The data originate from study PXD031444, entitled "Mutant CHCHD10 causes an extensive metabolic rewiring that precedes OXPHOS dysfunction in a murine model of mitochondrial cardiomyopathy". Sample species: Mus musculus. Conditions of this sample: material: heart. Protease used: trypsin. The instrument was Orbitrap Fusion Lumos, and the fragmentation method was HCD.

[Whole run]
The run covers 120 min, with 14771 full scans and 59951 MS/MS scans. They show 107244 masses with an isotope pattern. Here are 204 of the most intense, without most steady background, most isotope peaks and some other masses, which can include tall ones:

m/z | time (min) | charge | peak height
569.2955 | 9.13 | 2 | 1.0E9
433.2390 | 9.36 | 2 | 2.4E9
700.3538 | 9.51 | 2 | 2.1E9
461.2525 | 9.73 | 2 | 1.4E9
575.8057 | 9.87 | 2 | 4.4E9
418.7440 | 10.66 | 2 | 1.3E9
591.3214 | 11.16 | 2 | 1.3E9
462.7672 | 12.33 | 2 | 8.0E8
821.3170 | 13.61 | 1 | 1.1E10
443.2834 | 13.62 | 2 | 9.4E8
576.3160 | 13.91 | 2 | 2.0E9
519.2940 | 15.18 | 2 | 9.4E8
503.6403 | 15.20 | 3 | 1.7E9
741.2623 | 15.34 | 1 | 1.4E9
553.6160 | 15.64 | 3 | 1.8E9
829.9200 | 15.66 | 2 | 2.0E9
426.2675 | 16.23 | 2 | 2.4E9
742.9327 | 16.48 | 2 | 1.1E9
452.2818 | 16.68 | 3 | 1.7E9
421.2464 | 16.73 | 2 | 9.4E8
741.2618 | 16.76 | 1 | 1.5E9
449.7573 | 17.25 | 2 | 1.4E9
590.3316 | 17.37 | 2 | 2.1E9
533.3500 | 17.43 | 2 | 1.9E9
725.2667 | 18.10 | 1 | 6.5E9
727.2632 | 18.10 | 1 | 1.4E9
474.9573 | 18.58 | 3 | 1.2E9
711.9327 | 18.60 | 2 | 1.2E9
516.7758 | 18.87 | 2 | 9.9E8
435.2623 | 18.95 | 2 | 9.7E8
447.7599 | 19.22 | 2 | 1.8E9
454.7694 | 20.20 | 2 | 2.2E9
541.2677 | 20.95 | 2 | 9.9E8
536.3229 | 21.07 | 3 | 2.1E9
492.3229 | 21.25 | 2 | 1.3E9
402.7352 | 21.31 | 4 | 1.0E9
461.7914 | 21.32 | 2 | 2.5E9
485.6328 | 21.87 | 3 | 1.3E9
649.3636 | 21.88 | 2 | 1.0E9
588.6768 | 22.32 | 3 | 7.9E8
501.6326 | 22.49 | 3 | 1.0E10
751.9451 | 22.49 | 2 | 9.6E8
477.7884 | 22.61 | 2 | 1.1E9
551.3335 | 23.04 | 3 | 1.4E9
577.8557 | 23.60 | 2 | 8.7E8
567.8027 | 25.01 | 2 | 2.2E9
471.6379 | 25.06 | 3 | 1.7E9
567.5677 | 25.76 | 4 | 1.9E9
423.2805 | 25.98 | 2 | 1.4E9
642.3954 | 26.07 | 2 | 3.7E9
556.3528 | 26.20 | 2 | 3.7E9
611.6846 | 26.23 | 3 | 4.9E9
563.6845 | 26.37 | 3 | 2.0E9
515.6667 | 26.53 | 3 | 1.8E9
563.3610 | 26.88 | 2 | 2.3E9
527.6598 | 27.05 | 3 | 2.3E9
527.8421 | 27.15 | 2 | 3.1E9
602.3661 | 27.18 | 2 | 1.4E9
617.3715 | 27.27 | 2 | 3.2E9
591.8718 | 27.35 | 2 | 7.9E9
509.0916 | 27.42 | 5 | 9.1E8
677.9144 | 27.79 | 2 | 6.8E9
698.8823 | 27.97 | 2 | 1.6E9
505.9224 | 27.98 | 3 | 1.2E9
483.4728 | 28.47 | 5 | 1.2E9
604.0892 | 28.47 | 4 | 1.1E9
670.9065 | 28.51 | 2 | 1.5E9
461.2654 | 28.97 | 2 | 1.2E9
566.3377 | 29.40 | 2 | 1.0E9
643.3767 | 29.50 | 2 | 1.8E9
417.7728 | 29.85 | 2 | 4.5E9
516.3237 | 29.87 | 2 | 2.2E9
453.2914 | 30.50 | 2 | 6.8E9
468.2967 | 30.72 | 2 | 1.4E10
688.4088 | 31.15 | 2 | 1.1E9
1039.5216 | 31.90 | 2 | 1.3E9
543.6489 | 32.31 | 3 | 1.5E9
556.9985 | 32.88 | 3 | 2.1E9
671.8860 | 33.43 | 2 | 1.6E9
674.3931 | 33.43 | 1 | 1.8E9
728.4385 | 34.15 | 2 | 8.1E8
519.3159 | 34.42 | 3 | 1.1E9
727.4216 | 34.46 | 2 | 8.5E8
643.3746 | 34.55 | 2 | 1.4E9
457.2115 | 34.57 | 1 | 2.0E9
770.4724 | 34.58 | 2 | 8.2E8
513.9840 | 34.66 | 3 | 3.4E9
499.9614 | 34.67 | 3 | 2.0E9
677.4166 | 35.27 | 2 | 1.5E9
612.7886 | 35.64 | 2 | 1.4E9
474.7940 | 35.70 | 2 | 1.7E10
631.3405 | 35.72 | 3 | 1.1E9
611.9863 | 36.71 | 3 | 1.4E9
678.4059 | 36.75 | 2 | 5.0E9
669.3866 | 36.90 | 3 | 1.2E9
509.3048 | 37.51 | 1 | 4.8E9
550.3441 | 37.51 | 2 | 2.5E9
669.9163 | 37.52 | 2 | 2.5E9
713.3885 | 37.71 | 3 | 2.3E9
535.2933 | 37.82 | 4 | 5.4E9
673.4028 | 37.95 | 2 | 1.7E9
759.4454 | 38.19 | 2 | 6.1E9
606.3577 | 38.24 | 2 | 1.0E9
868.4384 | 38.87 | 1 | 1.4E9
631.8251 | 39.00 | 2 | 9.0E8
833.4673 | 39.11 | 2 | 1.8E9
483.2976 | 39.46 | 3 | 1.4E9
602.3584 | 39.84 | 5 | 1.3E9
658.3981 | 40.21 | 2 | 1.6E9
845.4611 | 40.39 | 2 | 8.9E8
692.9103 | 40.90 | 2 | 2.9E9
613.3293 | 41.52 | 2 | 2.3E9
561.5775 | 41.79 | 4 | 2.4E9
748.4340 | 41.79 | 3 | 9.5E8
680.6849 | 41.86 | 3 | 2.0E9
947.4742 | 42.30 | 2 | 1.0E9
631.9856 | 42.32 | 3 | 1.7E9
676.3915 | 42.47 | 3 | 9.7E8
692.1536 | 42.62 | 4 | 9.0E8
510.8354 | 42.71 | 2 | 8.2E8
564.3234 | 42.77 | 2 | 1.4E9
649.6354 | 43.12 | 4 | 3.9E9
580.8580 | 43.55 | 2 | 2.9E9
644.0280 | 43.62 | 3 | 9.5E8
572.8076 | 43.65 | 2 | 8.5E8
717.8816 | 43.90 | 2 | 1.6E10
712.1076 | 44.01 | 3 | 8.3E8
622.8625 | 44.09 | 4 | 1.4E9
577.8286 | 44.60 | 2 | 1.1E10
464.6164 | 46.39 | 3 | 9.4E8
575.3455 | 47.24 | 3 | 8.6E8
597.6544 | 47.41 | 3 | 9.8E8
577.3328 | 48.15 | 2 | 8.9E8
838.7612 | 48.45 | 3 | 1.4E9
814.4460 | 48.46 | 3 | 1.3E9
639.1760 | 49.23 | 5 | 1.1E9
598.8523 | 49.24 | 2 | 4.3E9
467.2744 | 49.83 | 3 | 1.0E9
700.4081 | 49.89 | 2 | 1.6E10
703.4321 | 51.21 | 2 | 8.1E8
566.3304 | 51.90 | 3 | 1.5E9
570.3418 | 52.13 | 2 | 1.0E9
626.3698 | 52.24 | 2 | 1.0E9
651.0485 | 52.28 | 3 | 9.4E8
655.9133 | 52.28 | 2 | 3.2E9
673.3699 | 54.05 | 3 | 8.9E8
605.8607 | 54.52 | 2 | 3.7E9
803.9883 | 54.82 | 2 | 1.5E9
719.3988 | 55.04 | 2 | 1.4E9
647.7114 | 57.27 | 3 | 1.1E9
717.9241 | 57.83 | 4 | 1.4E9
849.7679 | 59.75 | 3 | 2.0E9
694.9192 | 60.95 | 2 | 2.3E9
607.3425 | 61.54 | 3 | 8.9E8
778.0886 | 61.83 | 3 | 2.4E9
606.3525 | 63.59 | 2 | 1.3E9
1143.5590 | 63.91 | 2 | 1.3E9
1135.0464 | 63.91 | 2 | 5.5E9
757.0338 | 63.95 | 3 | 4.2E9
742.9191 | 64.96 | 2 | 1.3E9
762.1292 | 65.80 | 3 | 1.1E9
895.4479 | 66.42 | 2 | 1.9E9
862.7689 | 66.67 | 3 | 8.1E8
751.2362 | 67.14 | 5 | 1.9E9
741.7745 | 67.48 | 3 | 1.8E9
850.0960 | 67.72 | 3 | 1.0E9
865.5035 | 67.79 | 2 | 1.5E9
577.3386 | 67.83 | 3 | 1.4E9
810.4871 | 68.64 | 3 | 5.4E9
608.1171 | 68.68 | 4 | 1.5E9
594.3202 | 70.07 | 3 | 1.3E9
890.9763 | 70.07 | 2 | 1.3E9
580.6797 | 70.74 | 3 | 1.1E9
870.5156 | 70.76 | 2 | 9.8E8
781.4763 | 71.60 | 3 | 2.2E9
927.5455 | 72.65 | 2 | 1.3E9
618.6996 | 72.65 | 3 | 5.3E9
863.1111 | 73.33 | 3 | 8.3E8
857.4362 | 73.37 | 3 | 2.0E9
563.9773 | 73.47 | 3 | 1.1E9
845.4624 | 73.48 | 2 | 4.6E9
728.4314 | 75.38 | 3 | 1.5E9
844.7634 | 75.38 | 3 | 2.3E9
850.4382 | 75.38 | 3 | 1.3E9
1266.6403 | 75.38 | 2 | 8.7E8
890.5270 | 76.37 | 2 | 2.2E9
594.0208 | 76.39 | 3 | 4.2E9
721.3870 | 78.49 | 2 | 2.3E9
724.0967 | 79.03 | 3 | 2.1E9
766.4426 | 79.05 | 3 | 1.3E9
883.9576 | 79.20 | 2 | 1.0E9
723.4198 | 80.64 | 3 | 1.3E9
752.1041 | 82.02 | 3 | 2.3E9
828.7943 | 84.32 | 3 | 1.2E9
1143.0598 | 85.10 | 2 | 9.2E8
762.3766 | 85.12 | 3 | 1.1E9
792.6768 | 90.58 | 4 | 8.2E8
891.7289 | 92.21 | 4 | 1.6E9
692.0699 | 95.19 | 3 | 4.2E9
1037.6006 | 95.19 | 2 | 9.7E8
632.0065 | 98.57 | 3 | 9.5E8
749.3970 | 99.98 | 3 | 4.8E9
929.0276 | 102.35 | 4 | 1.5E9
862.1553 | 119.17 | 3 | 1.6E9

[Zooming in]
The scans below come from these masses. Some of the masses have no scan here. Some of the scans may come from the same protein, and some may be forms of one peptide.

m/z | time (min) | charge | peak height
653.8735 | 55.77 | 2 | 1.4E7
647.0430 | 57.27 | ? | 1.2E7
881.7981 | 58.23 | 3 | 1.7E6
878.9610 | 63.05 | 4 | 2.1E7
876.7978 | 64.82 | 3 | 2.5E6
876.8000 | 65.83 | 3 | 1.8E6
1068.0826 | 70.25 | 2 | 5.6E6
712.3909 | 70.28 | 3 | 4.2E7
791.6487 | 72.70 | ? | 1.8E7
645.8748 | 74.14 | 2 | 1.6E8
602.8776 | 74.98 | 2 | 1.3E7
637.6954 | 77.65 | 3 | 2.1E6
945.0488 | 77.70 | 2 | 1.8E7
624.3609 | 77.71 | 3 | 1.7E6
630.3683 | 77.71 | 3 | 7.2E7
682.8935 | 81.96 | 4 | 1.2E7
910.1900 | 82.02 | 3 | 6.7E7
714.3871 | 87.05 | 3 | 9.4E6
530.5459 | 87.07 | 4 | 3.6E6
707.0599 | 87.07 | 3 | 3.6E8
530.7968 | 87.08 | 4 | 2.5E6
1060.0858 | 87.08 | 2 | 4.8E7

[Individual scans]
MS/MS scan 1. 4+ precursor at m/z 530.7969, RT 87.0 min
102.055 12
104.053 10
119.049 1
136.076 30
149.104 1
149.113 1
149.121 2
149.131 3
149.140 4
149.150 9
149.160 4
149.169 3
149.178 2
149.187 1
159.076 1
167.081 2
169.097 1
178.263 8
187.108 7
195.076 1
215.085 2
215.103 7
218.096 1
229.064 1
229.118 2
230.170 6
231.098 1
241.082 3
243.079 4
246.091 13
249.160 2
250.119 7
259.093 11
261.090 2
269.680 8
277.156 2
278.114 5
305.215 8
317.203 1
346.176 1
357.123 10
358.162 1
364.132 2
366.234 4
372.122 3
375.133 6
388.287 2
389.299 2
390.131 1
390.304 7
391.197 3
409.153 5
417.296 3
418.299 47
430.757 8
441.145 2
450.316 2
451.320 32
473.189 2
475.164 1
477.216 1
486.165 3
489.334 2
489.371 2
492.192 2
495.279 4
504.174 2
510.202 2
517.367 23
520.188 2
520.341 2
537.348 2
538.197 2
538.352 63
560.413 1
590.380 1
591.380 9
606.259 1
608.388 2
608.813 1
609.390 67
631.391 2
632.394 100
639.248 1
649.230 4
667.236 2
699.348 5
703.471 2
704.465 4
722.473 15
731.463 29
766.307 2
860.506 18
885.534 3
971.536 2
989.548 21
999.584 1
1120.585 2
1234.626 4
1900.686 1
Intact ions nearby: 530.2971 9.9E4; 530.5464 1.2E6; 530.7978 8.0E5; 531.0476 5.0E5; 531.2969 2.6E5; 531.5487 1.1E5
Top hit: (+304.21)-LVDVEEMNYLASK(+304.21) with an M+1 precursor (99%)
From: Long-chain-fatty-acid--CoA ligase 1 (Acsl1, P41216)
Identified fragments:
immonium E 102.055
immonium M 104.053
immonium Y 136.076
int(AS) 159.076
int(VD-CO) 187.108
int(VD) 215.103
int(MN-CO) 218.096
int(VE) 229.118
int(EE-CO) 231.098
int(EE-H2O) 241.082
int(EM-H2O) 243.079
int(MN) 246.091
int(YL-CO) 249.160
int(NY-CO) 250.119
int(EE) 259.093
int(EM) 261.090
y2 2+ 269.680
int(YL) 277.156
int(NY) 278.114
intact tag 305.215
int(EMN-H2O) 357.123
int(VEE) 358.162
int(EEM-H2O) 372.122
int(EMN) 375.133
int(EEM) 390.131
a1 390.304
int(NYL) 391.197
int(MNY) 409.153
b1 418.299
y1 451.320
int(DVEE) 473.189
a2 489.371
int(EEMN) 504.174
b2 517.367
y2-H2O 520.341
int(EMNY) 538.197
y2 538.352
y3-H2O 591.380
y3 609.390
b3 632.394
a4 703.471
y4-H2O 704.465
y4 722.473
b4 731.463
b5 860.506
y5 885.534
b6-H2O 971.536
b6 989.548
y6 999.584
b7 1120.585
b8 1234.626

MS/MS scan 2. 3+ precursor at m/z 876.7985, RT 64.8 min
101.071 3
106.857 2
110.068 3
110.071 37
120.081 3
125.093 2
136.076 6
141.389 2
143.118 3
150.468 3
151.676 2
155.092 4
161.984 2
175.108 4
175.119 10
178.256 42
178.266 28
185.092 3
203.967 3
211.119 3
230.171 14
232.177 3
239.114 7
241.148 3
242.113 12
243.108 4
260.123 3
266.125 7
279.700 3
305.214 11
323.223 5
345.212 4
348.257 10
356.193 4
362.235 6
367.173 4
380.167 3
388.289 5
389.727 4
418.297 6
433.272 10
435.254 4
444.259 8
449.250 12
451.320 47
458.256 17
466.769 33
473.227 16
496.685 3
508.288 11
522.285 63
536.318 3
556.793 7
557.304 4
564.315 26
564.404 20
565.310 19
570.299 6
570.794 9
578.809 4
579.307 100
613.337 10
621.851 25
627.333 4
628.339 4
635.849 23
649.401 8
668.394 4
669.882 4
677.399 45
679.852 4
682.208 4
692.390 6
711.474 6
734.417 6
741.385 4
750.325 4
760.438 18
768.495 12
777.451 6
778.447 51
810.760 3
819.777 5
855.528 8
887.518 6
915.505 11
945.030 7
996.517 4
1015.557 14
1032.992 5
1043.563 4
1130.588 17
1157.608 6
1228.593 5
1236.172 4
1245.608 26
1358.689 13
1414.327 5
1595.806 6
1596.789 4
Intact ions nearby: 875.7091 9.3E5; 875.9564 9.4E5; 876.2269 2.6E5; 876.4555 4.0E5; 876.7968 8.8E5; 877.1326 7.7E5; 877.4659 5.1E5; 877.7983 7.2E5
Top hit: (+304.21)-GAMITHQNIIN(+0.98)DC(+57.02)SGFIK(+304.21) (99%)
From: Long-chain-fatty-acid--CoA ligase 1 (Acsl1, P41216)
Identified fragments:
immonium Q 101.071
immonium H 110.071
immonium F 120.081
int(TH-CO) 211.119
int(TH) 239.114
int(QN) 243.108
int(HQ) 266.125
intact tag 305.214
int(QNI) 356.193
b1 362.235
int(THQ) 367.173
int(HQN) 380.167
b2 433.272
b6-H2O 2+ 449.250
y1 451.320
b6 2+ 458.256
b7 2+ 522.285
a3 536.318
y7-H2O 2+ 556.793
b3 564.315
y2 564.404
b8-H2O 2+ 570.299
b8-NH3 2+ 570.794
b8 2+ 579.307
b9-NH3 2+ 627.333
b9 2+ 635.849
a4 649.401
b4 677.399
y9 2+ 679.852
b10 2+ 692.390
y3 711.474
b11-NH3 2+ 741.385
b5-H2O 760.438
y4 768.495
b5 778.447
y5 855.528
b6 915.505
y6 1015.557
b16 2+ 1032.992
b7 1043.563
y7 1130.588
b8 1157.608
y8-NH3 1228.593
y8 1245.608
y9 1358.689
b12-H2O 1595.806
b12-NH3 1596.789

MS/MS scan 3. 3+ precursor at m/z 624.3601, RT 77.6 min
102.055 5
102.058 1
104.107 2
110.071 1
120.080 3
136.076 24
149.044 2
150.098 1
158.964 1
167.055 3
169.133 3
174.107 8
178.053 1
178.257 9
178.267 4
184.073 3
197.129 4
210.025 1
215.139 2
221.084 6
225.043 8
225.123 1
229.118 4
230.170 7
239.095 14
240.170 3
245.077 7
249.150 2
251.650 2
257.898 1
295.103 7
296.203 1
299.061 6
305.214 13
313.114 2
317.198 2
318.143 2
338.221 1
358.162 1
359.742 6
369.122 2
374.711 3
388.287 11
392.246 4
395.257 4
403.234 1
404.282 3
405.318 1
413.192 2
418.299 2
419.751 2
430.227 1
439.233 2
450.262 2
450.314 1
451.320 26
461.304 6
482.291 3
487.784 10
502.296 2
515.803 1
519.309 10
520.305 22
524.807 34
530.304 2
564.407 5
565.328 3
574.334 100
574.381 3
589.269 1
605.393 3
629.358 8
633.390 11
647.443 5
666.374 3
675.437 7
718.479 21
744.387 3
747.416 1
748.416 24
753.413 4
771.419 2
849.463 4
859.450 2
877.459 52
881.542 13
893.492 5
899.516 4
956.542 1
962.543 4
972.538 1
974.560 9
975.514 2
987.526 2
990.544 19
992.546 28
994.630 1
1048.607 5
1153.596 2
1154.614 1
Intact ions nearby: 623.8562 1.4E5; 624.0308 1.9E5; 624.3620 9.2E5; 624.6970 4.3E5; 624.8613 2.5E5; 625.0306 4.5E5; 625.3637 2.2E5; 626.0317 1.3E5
Top hit: (+304.21)-SQIDELYAT(-18.01)IK(+304.21) (90%)
From: Long-chain-fatty-acid--CoA ligase 1 (Acsl1, P41216)
Identified fragments:
immonium E 102.055
immonium Y 136.076
intact tag 305.214
int(YAT(-18.01)) 318.143
int(IDE) 358.162
y4 2+ 359.742
b1 392.246
y1 451.320
b2-H2O 502.296
b2 520.305
y2 564.407
a3 605.393
b3 633.390
y3 647.443
y4 718.479
b4 748.416
a5 849.463
b5-H2O 859.450
b5 877.459
y5 881.542
a6 962.543
b6-H2O 972.538
b6 990.544
y6 994.630

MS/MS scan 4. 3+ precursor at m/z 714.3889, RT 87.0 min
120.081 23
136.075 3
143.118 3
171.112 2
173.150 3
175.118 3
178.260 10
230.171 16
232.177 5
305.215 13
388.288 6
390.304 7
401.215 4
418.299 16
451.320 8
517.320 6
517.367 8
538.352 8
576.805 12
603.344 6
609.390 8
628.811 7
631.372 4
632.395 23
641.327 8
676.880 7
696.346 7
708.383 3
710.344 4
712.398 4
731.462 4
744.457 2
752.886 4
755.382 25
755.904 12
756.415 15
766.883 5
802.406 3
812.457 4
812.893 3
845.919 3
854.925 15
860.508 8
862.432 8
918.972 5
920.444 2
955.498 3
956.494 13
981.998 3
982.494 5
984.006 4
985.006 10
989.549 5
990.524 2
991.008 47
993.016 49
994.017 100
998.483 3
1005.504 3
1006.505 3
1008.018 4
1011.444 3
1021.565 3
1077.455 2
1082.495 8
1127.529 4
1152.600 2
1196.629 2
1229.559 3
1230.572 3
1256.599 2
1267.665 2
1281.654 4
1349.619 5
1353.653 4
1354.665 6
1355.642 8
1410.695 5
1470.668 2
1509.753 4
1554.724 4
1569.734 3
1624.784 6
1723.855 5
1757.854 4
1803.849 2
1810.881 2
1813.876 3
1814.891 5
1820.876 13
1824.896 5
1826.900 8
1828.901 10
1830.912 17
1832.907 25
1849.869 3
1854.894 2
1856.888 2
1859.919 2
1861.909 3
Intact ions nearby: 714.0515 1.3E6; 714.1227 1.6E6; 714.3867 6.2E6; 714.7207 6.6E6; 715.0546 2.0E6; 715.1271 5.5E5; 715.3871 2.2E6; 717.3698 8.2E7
Top hit: no confident match

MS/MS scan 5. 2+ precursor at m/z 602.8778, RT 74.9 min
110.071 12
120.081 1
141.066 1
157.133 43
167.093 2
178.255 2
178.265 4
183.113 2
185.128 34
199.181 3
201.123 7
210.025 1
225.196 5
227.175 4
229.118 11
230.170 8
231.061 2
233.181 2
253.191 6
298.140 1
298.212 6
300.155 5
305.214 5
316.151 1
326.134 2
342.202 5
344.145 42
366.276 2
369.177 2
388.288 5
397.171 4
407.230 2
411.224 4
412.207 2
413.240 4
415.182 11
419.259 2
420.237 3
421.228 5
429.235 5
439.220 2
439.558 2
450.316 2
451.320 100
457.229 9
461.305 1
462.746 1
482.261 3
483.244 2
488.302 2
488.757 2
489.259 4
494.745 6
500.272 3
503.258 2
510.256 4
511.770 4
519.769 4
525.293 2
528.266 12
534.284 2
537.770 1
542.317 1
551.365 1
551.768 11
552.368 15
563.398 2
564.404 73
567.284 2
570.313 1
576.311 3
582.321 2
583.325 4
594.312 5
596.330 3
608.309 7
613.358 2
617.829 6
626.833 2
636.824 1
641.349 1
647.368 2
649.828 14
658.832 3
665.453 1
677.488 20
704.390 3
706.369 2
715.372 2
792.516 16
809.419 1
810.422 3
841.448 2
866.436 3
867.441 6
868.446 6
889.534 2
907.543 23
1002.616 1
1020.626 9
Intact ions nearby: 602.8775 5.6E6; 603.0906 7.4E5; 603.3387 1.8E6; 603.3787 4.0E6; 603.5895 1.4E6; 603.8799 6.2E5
Top hit: AILDDLLK(+304.21) (99%)
From: Long-chain-fatty-acid--CoA ligase 1 (Acsl1, P41216)
Identified fragments:
a2 157.133
b2 185.128
int(IL-CO) 199.181
int(LD-CO) 201.123
int(IL) 227.175
int(LD) 229.118
int(DD) 231.061
b3 298.212
intact tag 305.214
int(ILD) 342.202
int(LDD) 344.145
b4 413.240
y1 451.320
int(ILDD) 457.229
a5 500.272
b5-H2O 510.256
b5 528.266
y2 564.404
a6 613.358
b6 641.349
y3 677.488
y4 792.516
y5-H2O 889.534
y5 907.543
y6-H2O 1002.616
y6 1020.626

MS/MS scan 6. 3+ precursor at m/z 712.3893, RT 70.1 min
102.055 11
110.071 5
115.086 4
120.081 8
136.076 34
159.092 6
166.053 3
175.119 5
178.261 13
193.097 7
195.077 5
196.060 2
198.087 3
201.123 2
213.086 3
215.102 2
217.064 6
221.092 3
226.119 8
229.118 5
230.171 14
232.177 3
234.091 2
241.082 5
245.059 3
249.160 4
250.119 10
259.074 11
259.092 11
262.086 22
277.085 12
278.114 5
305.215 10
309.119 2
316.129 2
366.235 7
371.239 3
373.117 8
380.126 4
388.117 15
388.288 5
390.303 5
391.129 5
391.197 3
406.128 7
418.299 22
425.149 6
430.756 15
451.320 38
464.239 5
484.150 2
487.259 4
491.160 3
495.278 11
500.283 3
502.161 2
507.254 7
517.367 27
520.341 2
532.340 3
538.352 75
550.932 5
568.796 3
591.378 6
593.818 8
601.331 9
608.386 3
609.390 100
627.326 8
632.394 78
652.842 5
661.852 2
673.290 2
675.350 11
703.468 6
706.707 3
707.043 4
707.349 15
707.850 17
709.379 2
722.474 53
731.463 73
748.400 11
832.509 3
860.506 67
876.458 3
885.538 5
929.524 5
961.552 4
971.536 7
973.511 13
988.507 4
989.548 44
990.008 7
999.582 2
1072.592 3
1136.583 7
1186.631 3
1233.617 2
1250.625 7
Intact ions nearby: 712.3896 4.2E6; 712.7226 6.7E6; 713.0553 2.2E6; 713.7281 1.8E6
Top hit: (+304.21)-LVDVEEM(+15.99)NYLASK(+304.21) (99%)
From: Long-chain-fatty-acid--CoA ligase 1 (Acsl1, P41216)
Identified fragments:
immonium E 102.055
immonium Y 136.076
int(VE-CO) 201.123
int(VD) 215.102
int(VE) 229.118
int(M(+15.99)N-CO) 234.091
int(EE-H2O) 241.082
int(NY-CO) 250.119
int(EM(+15.99)-H2O) 259.074
int(EE) 259.092
int(M(+15.99)N) 262.086
int(EM(+15.99)) 277.085
int(NY) 278.114
intact tag 305.215
int(EM(+15.99)N-H2O) 373.117
int(EEM(+15.99)-H2O) 388.117
a1 390.303
int(EM(+15.99)N) 391.129
int(NYL) 391.197
int(EEM(+15.99)) 406.128
b1 418.299
int(M(+15.99)NY) 425.149
y1 451.320
b2 517.367
y2-H2O 520.341
y2 538.352
y3-H2O 591.378
y3 609.390
b3 632.394
a4 703.468
y4 722.474
b4 731.463
a5 832.509
b5 860.506
y5 885.538
a6 961.552
b6-H2O 971.536
b6 989.548
y6 999.582
b7-CH4SO 1072.592
b7 1136.583
b8-CH4SO 1186.631
b8 1250.625

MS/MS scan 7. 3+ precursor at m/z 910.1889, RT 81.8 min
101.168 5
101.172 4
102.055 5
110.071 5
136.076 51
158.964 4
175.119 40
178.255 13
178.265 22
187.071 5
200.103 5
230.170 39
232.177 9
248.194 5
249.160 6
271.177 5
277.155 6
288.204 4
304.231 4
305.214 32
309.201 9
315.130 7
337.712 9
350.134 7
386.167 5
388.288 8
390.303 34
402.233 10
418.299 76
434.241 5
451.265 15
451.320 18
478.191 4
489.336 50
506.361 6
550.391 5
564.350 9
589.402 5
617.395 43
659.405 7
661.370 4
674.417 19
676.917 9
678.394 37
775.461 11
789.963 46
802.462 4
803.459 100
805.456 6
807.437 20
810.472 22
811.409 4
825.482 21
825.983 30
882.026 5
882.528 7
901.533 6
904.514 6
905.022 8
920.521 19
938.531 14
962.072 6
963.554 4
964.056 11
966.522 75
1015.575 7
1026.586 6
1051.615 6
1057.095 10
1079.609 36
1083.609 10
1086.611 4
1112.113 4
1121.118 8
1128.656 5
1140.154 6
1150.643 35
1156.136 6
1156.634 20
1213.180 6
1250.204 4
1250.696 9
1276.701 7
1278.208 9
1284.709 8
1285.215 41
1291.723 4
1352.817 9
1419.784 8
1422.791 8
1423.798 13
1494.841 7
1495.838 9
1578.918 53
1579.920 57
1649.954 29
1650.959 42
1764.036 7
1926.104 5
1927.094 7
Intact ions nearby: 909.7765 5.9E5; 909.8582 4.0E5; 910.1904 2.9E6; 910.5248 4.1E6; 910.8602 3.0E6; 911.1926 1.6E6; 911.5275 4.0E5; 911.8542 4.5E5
Top hit: (+304.21)-LAQGEYIAPEK(+304.21)IENIYLR (99%)
From: Long-chain-fatty-acid--CoA ligase 1 (Acsl1, P41216)
Identified fragments:
immonium E 102.055
immonium Y 136.076
y1 175.119
int(GE) 187.071
int(AQ) 200.103
int(YI-CO) 249.160
y2-NH3 271.177
int(YI) 277.155
y2 288.204
intact tag 305.214
int(QGE) 315.130
int(GEY) 350.134
int(AQGE) 386.167
a1 390.303
b1 418.299
y3-NH3 434.241
y3 451.265
int(QGEY) 478.191
b2 489.336
y4 564.350
a3 589.402
b3 617.395
int(PEK(+304.21)) 659.405
y5-NH3 661.370
b4 674.417
y8 2+ 676.917
y5 678.394
a5 775.461
y10 2+ 789.963
b5 803.459
y6 807.437
y11 2+ 825.482
y11 2+ 13C 825.983
y12 2+ 882.026
y12 2+ 13C 882.528
int(PEK(+304.21)IE) 901.533
prec-NH3 3+ 904.514
b11 2+ 905.022
y7 920.521
a6 938.531
y13 2+ 963.554
b6 966.522
int(PEK(+304.21)IEN) 1015.575
a7 1051.615
b7 1079.609
y16-NH3 2+ 1112.113
b8 1150.643
y17 2+ 1156.136
y8 1352.817
y10 1578.918
y10 13C 1579.920
y11 1649.954
y11 13C 1650.959
y13 1926.104
y13 13C 1927.094

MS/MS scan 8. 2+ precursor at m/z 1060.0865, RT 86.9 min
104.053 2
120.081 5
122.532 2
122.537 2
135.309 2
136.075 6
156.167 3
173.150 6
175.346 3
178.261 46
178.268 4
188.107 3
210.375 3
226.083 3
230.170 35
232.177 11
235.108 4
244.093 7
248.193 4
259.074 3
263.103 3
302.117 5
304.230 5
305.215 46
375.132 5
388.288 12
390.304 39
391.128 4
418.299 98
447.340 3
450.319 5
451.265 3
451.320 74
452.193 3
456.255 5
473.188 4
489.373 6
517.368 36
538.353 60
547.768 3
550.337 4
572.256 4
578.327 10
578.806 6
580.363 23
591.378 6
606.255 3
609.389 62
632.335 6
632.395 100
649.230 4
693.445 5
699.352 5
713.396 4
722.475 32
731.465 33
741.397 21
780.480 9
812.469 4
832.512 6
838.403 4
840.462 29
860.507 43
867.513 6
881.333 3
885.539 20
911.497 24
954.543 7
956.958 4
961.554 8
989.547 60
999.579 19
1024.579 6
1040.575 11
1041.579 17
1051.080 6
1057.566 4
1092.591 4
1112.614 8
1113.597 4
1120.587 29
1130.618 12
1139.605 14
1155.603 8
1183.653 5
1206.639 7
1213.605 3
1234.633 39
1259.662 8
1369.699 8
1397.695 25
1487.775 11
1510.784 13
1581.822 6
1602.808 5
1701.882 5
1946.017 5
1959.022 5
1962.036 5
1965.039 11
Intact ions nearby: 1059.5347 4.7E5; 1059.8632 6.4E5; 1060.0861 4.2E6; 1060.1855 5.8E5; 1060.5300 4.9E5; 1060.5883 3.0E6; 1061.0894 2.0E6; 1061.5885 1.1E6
Compared with scan 6, the neutral mass is about 15.99 Da lighter. Recurring here: scan 6's b5, b6, y1, y2, y3, y4, y5 and y6. Moved by the same mass: scan 6's b7 to 1120.587, b8 to 1234.633.
Top hit: (+304.21)-LVDVEEMNYLASK(+304.21) (99%)
From: Long-chain-fatty-acid--CoA ligase 1 (Acsl1, P41216)
Identified fragments:
immonium M 104.053
immonium Y 136.075
intact tag 305.215
int(EMN) 375.132
a1 390.304
b1 418.299
y1 451.320
int(DVEE) 473.188
a2 489.373
b2 517.368
y2 538.353
y3-H2O 591.378
y3 609.389
b3 632.395
y4 722.475
b4 731.465
a5 832.512
b5 860.507
y5 885.539
a6 961.554
b6 989.547
y6 999.579
prec-H2O 2+ 1051.080
a7 1092.591
y7-H2O 1112.614
y7-NH3 1113.597
b7 1120.587
y7 1130.618
a8 1206.639
b8 1234.633
y8 1259.662
a9 1369.699
b9 1397.695
y10 1487.775
b10 1510.784
b11 1581.822
y11 1602.808
y12 1701.882

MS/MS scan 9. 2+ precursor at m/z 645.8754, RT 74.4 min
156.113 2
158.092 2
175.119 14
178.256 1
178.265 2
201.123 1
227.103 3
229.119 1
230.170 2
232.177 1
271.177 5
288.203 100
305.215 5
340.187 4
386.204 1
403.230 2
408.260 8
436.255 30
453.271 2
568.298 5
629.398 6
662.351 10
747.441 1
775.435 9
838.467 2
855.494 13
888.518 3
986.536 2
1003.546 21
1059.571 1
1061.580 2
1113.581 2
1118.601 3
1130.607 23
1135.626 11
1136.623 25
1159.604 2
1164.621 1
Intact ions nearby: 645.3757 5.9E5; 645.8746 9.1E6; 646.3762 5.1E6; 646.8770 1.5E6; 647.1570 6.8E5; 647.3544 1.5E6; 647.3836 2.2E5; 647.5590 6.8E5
Top hit: (+304.21)-MPELIDIR (99%)
From: Long-chain-fatty-acid--CoA ligase 1 (Acsl1, P41216)
Identified fragments:
y1-NH3 158.092
y1 175.119
int(ID-CO) 201.123
int(PE) 227.103
int(ID) 229.119
y2-NH3 271.177
y2 288.203
intact tag 305.215
int(PEL) 340.187
y3-NH3 386.204
y3 403.230
a1 408.260
b1 436.255
int(PELI) 453.271
int(PELID) 568.298
y5 629.398
b3 662.351
a4 747.441
b4 775.435
y7-NH3 838.467
y7 855.494
b5 888.518
b6 1003.546

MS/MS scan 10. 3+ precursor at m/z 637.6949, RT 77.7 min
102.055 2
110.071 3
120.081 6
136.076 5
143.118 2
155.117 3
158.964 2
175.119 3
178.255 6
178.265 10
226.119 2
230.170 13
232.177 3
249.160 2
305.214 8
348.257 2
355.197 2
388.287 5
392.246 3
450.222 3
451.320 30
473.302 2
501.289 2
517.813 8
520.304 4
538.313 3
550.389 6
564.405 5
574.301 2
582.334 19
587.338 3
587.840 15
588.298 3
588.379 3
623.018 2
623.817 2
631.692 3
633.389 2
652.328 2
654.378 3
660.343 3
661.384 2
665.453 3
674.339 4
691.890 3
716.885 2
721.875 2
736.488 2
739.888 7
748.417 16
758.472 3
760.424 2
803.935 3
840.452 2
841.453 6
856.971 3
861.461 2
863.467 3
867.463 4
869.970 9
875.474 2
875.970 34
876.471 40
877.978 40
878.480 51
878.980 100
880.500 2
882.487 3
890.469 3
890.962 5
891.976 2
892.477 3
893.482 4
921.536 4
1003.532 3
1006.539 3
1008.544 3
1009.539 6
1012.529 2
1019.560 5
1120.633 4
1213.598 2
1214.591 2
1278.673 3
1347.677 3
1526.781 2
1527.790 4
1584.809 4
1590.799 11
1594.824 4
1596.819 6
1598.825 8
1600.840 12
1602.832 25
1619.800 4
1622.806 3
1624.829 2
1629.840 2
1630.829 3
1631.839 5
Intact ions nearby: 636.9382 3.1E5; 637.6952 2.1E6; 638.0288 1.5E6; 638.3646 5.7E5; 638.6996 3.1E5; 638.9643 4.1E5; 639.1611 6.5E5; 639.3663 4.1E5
Top hit: (+304.21)-SQIDELYATIK(+304.21) + a sodium ion in place of a proton (+21.982 Da) (site open) (40%)
From: Long-chain-fatty-acid--CoA ligase 1 (Acsl1, P41216), if the peptide is right
Identified fragments:
immonium Y 136.076
intact tag 305.214
b1 392.246
y1 451.320
b2 520.304
y2 564.405
y7 2+ 582.334
prec-H2O 3+ 631.692
b3 633.389
y3 665.453
y4 736.488
b4 748.417
y10 2+ 760.424
b6 1012.529
y8 1278.673
b9 1347.677

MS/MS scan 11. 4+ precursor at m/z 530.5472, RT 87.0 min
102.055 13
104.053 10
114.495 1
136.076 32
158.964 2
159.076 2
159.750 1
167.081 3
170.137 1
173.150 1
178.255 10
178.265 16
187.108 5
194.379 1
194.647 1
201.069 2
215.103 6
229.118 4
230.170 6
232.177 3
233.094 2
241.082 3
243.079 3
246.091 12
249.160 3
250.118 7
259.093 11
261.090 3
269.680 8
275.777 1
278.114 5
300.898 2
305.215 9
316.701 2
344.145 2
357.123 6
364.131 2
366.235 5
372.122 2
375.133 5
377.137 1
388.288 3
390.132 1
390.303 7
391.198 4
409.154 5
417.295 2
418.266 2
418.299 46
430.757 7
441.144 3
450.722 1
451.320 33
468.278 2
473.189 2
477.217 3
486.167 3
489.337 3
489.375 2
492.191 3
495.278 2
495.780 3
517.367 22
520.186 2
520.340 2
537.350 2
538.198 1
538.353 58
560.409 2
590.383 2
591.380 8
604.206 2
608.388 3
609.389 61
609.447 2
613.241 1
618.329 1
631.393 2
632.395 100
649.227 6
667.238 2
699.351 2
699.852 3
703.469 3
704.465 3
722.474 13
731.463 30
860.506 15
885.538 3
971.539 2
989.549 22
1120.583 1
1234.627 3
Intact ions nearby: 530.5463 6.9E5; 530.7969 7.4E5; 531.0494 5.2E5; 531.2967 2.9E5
The same neutral mass as scan 8, at another charge and at about the same time. Shared peaks include that scan's b6, b7, b8, y1, y2, y3, y4 and y5.
Top hit: (+304.21)-LVDVEEMNYLASK(+304.21) (99%)
From: Long-chain-fatty-acid--CoA ligase 1 (Acsl1, P41216)
Identified fragments:
immonium E 102.055
immonium M 104.053
immonium Y 136.076
int(AS) 159.076
int(VD-CO) 187.108
int(VD) 215.103
int(VE) 229.118
int(EM-CO) 233.094
int(EE-H2O) 241.082
int(EM-H2O) 243.079
int(MN) 246.091
int(NY-CO) 250.118
int(EE) 259.093
int(EM) 261.090
y2 2+ 269.680
int(NY) 278.114
intact tag 305.215
int(DVE) 344.145
int(EMN-H2O) 357.123
int(EEM-H2O) 372.122
int(EMN) 375.133
int(EEM) 390.132
a1 390.303
int(NYL) 391.198
int(MNY) 409.154
b1 418.299
y1 451.320
int(DVEE) 473.189
a2 489.375
b2 517.367
y2-H2O 520.340
int(EMNY) 538.198
y2 538.353
y3-H2O 591.380
y3 609.389
b3 632.395
a4 703.469
y4-H2O 704.465
y4 722.474
b4 731.463
b5 860.506
y5 885.538
b6-H2O 971.539
b6 989.549
b7 1120.583
b8 1234.627

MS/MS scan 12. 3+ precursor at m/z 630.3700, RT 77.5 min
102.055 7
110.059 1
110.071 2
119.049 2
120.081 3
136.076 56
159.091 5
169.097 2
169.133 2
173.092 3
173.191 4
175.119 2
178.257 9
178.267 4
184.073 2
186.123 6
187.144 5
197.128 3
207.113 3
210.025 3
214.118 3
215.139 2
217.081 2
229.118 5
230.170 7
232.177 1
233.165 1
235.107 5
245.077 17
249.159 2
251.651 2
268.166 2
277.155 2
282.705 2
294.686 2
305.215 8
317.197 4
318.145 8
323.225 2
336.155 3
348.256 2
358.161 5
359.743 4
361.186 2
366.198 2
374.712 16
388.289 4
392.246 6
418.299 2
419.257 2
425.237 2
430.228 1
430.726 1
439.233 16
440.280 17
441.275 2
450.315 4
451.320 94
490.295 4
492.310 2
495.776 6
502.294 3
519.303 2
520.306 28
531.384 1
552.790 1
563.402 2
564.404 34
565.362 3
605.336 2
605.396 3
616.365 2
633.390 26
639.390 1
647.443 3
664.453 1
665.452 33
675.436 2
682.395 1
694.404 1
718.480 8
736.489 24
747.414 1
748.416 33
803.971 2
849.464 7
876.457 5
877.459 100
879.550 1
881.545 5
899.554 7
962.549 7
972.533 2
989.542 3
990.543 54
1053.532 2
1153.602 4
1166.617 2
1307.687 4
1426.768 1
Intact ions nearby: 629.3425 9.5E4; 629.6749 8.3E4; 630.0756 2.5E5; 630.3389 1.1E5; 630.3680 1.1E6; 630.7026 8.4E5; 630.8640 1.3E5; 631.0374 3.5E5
Relative to scan 3, this peptide measures about 18.03 Da heavier. Shared peaks include that scan's b1, b2, b3, b4, b5, b6, y1 and y2. Moved by the same mass: that scan's y5 to 899.554.
Top hit: (+304.21)-SQIDELYATIK(+304.21) (99%)
From: Long-chain-fatty-acid--CoA ligase 1 (Acsl1, P41216)
Identified fragments:
immonium E 102.055
immonium Y 136.076
int(AT) 173.092
int(TI-CO) 187.144
int(TI-H2O) 197.128
int(YA-CO) 207.113
int(TI) 215.139
int(DE-CO) 217.081
int(ID) 229.118
int(YA) 235.107
int(DE) 245.077
int(LY-CO) 249.159
int(LY) 277.155
y2 2+ 282.705
intact tag 305.215
int(YAT-H2O) 318.145
int(YAT) 336.155
int(IDE) 358.161
y4-H2O 2+ 359.743
b1 392.246
y5-H2O 2+ 441.275
y1 451.320
a2 492.310
b2-H2O 502.294
b2 520.306
y2 564.404
a3 605.396
b3-NH3 616.365
b3 633.390
y3-H2O 647.443
y3 665.452
y4-H2O 718.480
y4 736.489
b4 748.416
a5 849.464
b5 877.459
y5-H2O 881.545
y5 899.554
a6 962.549
b6-H2O 972.533
b6 990.543
b7 1153.602
b9-H2O 1307.687

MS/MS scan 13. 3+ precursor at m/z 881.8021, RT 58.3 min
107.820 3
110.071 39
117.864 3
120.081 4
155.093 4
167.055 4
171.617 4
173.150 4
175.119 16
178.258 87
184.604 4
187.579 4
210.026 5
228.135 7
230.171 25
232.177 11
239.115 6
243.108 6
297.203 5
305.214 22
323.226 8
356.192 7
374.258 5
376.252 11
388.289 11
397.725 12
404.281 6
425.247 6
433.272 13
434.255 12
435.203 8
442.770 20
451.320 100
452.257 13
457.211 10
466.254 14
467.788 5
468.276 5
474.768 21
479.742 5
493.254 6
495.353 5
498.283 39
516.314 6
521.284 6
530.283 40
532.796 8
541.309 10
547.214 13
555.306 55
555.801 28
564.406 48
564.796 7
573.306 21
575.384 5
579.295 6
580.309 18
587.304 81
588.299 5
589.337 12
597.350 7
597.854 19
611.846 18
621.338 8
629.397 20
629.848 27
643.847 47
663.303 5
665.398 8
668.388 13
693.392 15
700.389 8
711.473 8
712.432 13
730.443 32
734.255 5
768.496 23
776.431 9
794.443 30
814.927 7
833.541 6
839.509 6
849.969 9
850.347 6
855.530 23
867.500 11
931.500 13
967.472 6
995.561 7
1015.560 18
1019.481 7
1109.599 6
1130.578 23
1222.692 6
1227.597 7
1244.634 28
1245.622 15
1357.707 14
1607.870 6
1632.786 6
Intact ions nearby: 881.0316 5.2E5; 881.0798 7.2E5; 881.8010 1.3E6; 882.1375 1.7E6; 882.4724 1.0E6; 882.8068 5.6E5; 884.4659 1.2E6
Against scan 2, this peptide measures about 15.01 Da heavier. Shared peaks include scan 2's b2, y1, y2, y3, y4, y5, y6 and y7.
Top hit: (+304.21)-GAM(+15.99)ITHQNIINDC(+57.02)SGFIK(+304.21) (99%)
From: Long-chain-fatty-acid--CoA ligase 1 (Acsl1, P41216)
Identified fragments:
immonium H 110.071
immonium F 120.081
int(NI) 228.135
int(TH) 239.115
int(QN) 243.108
intact tag 305.214
int(QNI) 356.192
b2 433.272
y1 451.320
b6 2+ 466.254
int(HQNI) 493.254
b3-CH4SO 516.314
b7 2+ 530.283
y2 564.406
b3 580.309
b8 2+ 587.304
b4-CH4SO 629.397
b9 2+ 643.847
a4 665.398
b4 693.392
b10 2+ 700.389
y3 711.473
b5-CH4SO 730.443
y4 768.496
b5-H2O 776.431
b5 794.443
b12 2+ 814.927
y5 855.530
b6-CH4SO 867.500
b6 931.500
b7-CH4SO 995.561
y6 1015.560
b8-CH4SO 1109.599
y7 1130.578
b9-CH4SO 1222.692
y8-NH3 1227.597
y8 1244.634
y9 1357.707

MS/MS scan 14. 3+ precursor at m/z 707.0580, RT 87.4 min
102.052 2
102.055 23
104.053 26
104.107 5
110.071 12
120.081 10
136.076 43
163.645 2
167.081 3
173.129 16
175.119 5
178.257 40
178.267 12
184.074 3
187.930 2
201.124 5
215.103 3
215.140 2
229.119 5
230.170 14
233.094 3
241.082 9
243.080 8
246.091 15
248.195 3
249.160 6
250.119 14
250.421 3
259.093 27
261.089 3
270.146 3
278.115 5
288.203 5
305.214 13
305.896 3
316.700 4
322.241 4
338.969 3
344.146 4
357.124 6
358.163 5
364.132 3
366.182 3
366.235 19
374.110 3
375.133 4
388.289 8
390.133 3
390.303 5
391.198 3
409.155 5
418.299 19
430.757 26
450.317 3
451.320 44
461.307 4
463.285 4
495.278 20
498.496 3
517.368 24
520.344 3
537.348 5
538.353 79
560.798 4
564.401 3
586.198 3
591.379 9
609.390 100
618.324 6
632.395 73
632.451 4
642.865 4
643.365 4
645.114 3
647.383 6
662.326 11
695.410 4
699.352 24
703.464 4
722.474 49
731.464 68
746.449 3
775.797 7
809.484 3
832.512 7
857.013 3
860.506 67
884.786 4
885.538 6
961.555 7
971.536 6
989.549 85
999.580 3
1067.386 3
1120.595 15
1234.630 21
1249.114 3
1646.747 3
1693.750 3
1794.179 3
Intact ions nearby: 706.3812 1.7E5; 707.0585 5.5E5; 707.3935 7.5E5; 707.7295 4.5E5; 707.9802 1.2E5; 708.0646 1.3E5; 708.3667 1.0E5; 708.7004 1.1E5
Same neutral mass as scan 8, at another charge. Recurring here: that scan's b7, b8, y1, y2, y3, y4, y5 and y6.
Top hit: (+304.21)-LVDVEEMNYLASK(+304.21) (99%)
From: Long-chain-fatty-acid--CoA ligase 1 (Acsl1, P41216)
Identified fragments:
immonium E 102.055
immonium M 104.053
immonium Y 136.076
int(VE-CO) 201.124
int(VD) 215.103
int(VE) 229.119
int(EM-CO) 233.094
int(EE-H2O) 241.082
int(EM-H2O) 243.080
int(MN) 246.091
int(NY-CO) 250.119
int(EE) 259.093
int(EM) 261.089
int(NY) 278.115
intact tag 305.214
int(DVE) 344.146
int(EMN-H2O) 357.124
int(VEE) 358.163
int(EMN) 375.133
int(EEM) 390.133
a1 390.303
int(NYL) 391.198
int(MNY) 409.155
b1 418.299
y1 451.320
b2 517.368
y2-H2O 520.344
y2 538.353
y3-H2O 591.379
y3 609.390
b3 632.395
a4 703.464
y4 722.474
b4 731.464
a5 832.512
b5 860.506
y5 885.538
a6 961.555
b6-H2O 971.536
b6 989.549
y6 999.580
b7 1120.595
b8 1234.630

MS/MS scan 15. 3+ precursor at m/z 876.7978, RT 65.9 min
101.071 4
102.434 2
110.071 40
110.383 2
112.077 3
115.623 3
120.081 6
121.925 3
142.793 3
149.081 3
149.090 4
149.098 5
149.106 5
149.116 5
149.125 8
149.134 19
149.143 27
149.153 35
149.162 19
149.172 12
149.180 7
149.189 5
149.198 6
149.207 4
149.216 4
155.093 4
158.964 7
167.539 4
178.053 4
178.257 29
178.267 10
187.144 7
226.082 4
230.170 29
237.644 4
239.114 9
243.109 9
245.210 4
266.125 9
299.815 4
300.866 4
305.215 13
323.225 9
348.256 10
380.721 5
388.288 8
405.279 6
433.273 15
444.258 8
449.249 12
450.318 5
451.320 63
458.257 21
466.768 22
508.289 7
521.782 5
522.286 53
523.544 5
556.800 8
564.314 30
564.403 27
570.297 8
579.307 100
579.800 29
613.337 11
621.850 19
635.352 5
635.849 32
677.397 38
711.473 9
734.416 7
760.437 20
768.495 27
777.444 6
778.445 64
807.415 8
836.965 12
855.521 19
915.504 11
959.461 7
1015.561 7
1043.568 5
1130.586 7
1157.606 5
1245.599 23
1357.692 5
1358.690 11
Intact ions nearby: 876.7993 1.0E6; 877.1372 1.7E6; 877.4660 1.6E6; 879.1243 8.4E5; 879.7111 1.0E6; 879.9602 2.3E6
Same precursor as scan 2. The peaks in common include scan 2's y1, y2, y3, y4, y5, y6, y7 and y9.
Top hit: (+304.21)-GAMITHQNIIN(+0.98)DC(+57.02)SGFIK(+304.21) (99%)
From: Long-chain-fatty-acid--CoA ligase 1 (Acsl1, P41216)
Identified fragments:
immonium Q 101.071
immonium H 110.071
immonium F 120.081
int(TH) 239.114
int(QN) 243.109
int(HQ) 266.125
intact tag 305.215
a2 405.279
b2 433.273
b6-H2O 2+ 449.249
y1 451.320
b6 2+ 458.257
b7 2+ 522.286
b3 564.314
y2 564.403
b8-H2O 2+ 570.297
b8 2+ 579.307
b9 2+ 635.849
b4 677.397
y3 711.473
b5-H2O 760.437
y4 768.495
b5 778.445
b12 2+ 807.415
y5 855.521
b6 915.504
b15 2+ 959.461
y6 1015.561
b7 1043.568
y7 1130.586
b8 1157.606
y9 1358.690

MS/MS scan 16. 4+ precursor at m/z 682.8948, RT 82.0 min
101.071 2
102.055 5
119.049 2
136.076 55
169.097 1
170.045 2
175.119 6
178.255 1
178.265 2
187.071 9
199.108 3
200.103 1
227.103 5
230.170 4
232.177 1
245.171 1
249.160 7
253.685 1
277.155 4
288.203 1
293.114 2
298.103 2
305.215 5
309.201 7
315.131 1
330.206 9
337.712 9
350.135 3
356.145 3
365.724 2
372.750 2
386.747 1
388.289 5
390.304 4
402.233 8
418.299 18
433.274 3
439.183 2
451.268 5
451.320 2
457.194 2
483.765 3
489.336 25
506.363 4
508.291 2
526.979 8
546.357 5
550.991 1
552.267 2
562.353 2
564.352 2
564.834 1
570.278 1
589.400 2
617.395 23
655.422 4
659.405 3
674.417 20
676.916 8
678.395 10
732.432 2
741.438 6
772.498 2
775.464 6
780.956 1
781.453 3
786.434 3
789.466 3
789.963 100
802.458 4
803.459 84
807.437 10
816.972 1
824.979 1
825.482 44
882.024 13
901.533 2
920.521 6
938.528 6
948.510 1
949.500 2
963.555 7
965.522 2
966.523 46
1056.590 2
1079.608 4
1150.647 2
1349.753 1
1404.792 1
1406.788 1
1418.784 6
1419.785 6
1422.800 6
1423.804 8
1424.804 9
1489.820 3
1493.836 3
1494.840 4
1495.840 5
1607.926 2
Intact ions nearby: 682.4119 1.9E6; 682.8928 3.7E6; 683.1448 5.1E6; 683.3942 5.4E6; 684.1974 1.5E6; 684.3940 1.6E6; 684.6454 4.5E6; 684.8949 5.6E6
Same neutral mass as scan 7, at another charge and at about the same time. Recurring here: scan 7's y5, y6, y7, y8 2+, y10 2+, y11 2+, y12 2+ and y13 2+.
Top hit: (+304.21)-LAQGEYIAPEK(+304.21)IENIYLR (99%)
From: Long-chain-fatty-acid--CoA ligase 1 (Acsl1, P41216)
Identified fragments:
immonium Q 101.071
immonium E 102.055
immonium Y 136.076
int(AP) 169.097
y1 175.119
int(GE) 187.071
int(PE-CO) 199.108
int(AQ) 200.103
int(PE) 227.103
int(YI-CO) 249.160
int(YI) 277.155
y2 288.203
int(EY) 293.114
intact tag 305.215
int(QGE) 315.131
int(GEY) 350.135
a1 390.304
b1 418.299
y3 451.268
b2 489.336
y10 3+ 526.979
int(EK(+304.21)) 562.353
y4 564.352
a3 589.400
b3 617.395
int(PEK(+304.21)) 659.405
b4 674.417
y8 2+ 676.916
y5 678.395
y9-H2O 2+ 732.432
y9 2+ 741.438
a5 775.464
y10-H2O 2+ 780.956
y10-NH3 2+ 781.453
b5-NH3 786.434
y10 2+ 789.963
b5 803.459
y6 807.437
y11-NH3 2+ 816.972
y11 2+ 825.482
y12 2+ 882.024
int(PEK(+304.21)IE) 901.533
y7 920.521
a6 938.528
b6-H2O 948.510
b6-NH3 949.500
y13 2+ 963.555
b6 966.523
y15 2+ 1056.590
b7 1079.608
b8 1150.647

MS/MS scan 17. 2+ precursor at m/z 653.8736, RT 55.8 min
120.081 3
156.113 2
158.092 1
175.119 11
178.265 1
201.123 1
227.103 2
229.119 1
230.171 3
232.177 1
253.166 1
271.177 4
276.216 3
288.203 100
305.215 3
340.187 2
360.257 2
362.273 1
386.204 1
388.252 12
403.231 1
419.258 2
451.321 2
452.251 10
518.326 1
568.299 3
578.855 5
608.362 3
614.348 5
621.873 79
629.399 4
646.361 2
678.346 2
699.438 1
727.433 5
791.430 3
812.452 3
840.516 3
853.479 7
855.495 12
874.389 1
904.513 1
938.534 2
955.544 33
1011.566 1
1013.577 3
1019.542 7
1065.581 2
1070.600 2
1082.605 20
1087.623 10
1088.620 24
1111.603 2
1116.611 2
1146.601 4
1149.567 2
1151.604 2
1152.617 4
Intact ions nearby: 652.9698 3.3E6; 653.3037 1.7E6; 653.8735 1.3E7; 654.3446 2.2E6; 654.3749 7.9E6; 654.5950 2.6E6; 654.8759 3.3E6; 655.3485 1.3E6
Against scan 9, this peptide measures about 16.00 Da heavier. The peaks in common include that scan's y1, y2, y3, y5 and y7. Shifted by that mass: scan 9's b1 to 452.251, b3 to 678.346, b4 to 791.430, b5 to 904.513, b6 to 1019.542.
Top hit: (+304.21)-M(+15.99)PELIDIR (99%)
From: Long-chain-fatty-acid--CoA ligase 1 (Acsl1, P41216)
Identified fragments:
y1-NH3 158.092
y1 175.119
y2-NH3 271.177
y2 288.203
intact tag 305.215
int(PEL) 340.187
y3-NH3 386.204
y3 403.231
b1 452.251
int(PELID) 568.299
b3-CH4SO 614.348
prec-CH4SO 2+ 621.873
y5 629.399
b3 678.346
b4-CH4SO 727.433
b4 791.430
b5-CH4SO 840.516
y7 855.495
b5 904.513
b6-CH4SO 955.544
b6 1019.542

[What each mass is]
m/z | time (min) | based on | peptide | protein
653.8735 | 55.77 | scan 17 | (+304.21)-M(+15.99)PELIDIR | Acsl1
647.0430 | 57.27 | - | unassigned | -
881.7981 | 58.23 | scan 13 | (+304.21)-GAM(+15.99)ITHQNIINDC(+57.02)SGFIK(+304.21) | Acsl1
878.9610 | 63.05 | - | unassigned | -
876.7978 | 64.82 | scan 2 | (+304.21)-GAMITHQNIIN(+0.98)DC(+57.02)SGFIK(+304.21) | Acsl1
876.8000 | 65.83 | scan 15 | (+304.21)-GAMITHQNIIN(+0.98)DC(+57.02)SGFIK(+304.21) | Acsl1
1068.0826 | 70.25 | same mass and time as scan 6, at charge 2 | (+304.21)-LVDVEEM(+15.99)NYLASK(+304.21) | Acsl1
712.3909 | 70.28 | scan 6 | (+304.21)-LVDVEEM(+15.99)NYLASK(+304.21) | Acsl1
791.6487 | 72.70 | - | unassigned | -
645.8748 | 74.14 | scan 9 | (+304.21)-MPELIDIR | Acsl1
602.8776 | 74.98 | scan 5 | AILDDLLK(+304.21) | Acsl1
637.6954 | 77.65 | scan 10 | (+304.21)-SQIDELYATIK(+304.21) and a sodium ion in place of a proton (+21.982 Da), position not fixed by the fragments (only a guess) | Acsl1, if the peptide is right
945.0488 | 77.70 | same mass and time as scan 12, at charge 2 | (+304.21)-SQIDELYATIK(+304.21) | Acsl1
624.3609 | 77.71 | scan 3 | (+304.21)-SQIDELYAT(-18.01)IK(+304.21) | Acsl1
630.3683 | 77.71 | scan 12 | (+304.21)-SQIDELYATIK(+304.21) | Acsl1
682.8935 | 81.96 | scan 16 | (+304.21)-LAQGEYIAPEK(+304.21)IENIYLR | Acsl1
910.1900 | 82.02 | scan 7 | (+304.21)-LAQGEYIAPEK(+304.21)IENIYLR | Acsl1
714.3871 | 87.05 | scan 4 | unassigned | -
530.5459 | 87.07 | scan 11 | (+304.21)-LVDVEEMNYLASK(+304.21) | Acsl1
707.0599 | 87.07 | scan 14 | (+304.21)-LVDVEEMNYLASK(+304.21) | Acsl1
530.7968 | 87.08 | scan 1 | (+304.21)-LVDVEEMNYLASK(+304.21) with an M+1 precursor | Acsl1
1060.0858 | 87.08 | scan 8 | (+304.21)-LVDVEEMNYLASK(+304.21) | Acsl1

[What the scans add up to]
- Scans 1, 2, 3, 5, 6, 7, 8, 9, 11, 12, 13, 14, 15, 16 and 17: 6 peptides of Long-chain-fatty-acid--CoA ligase 1 (Acsl1, P41216). These scans cover residues 12-19, 286-303, 492-504, 563-580, 634-641 and 688-698 of its 699 residues. Scan 10 may belong here too.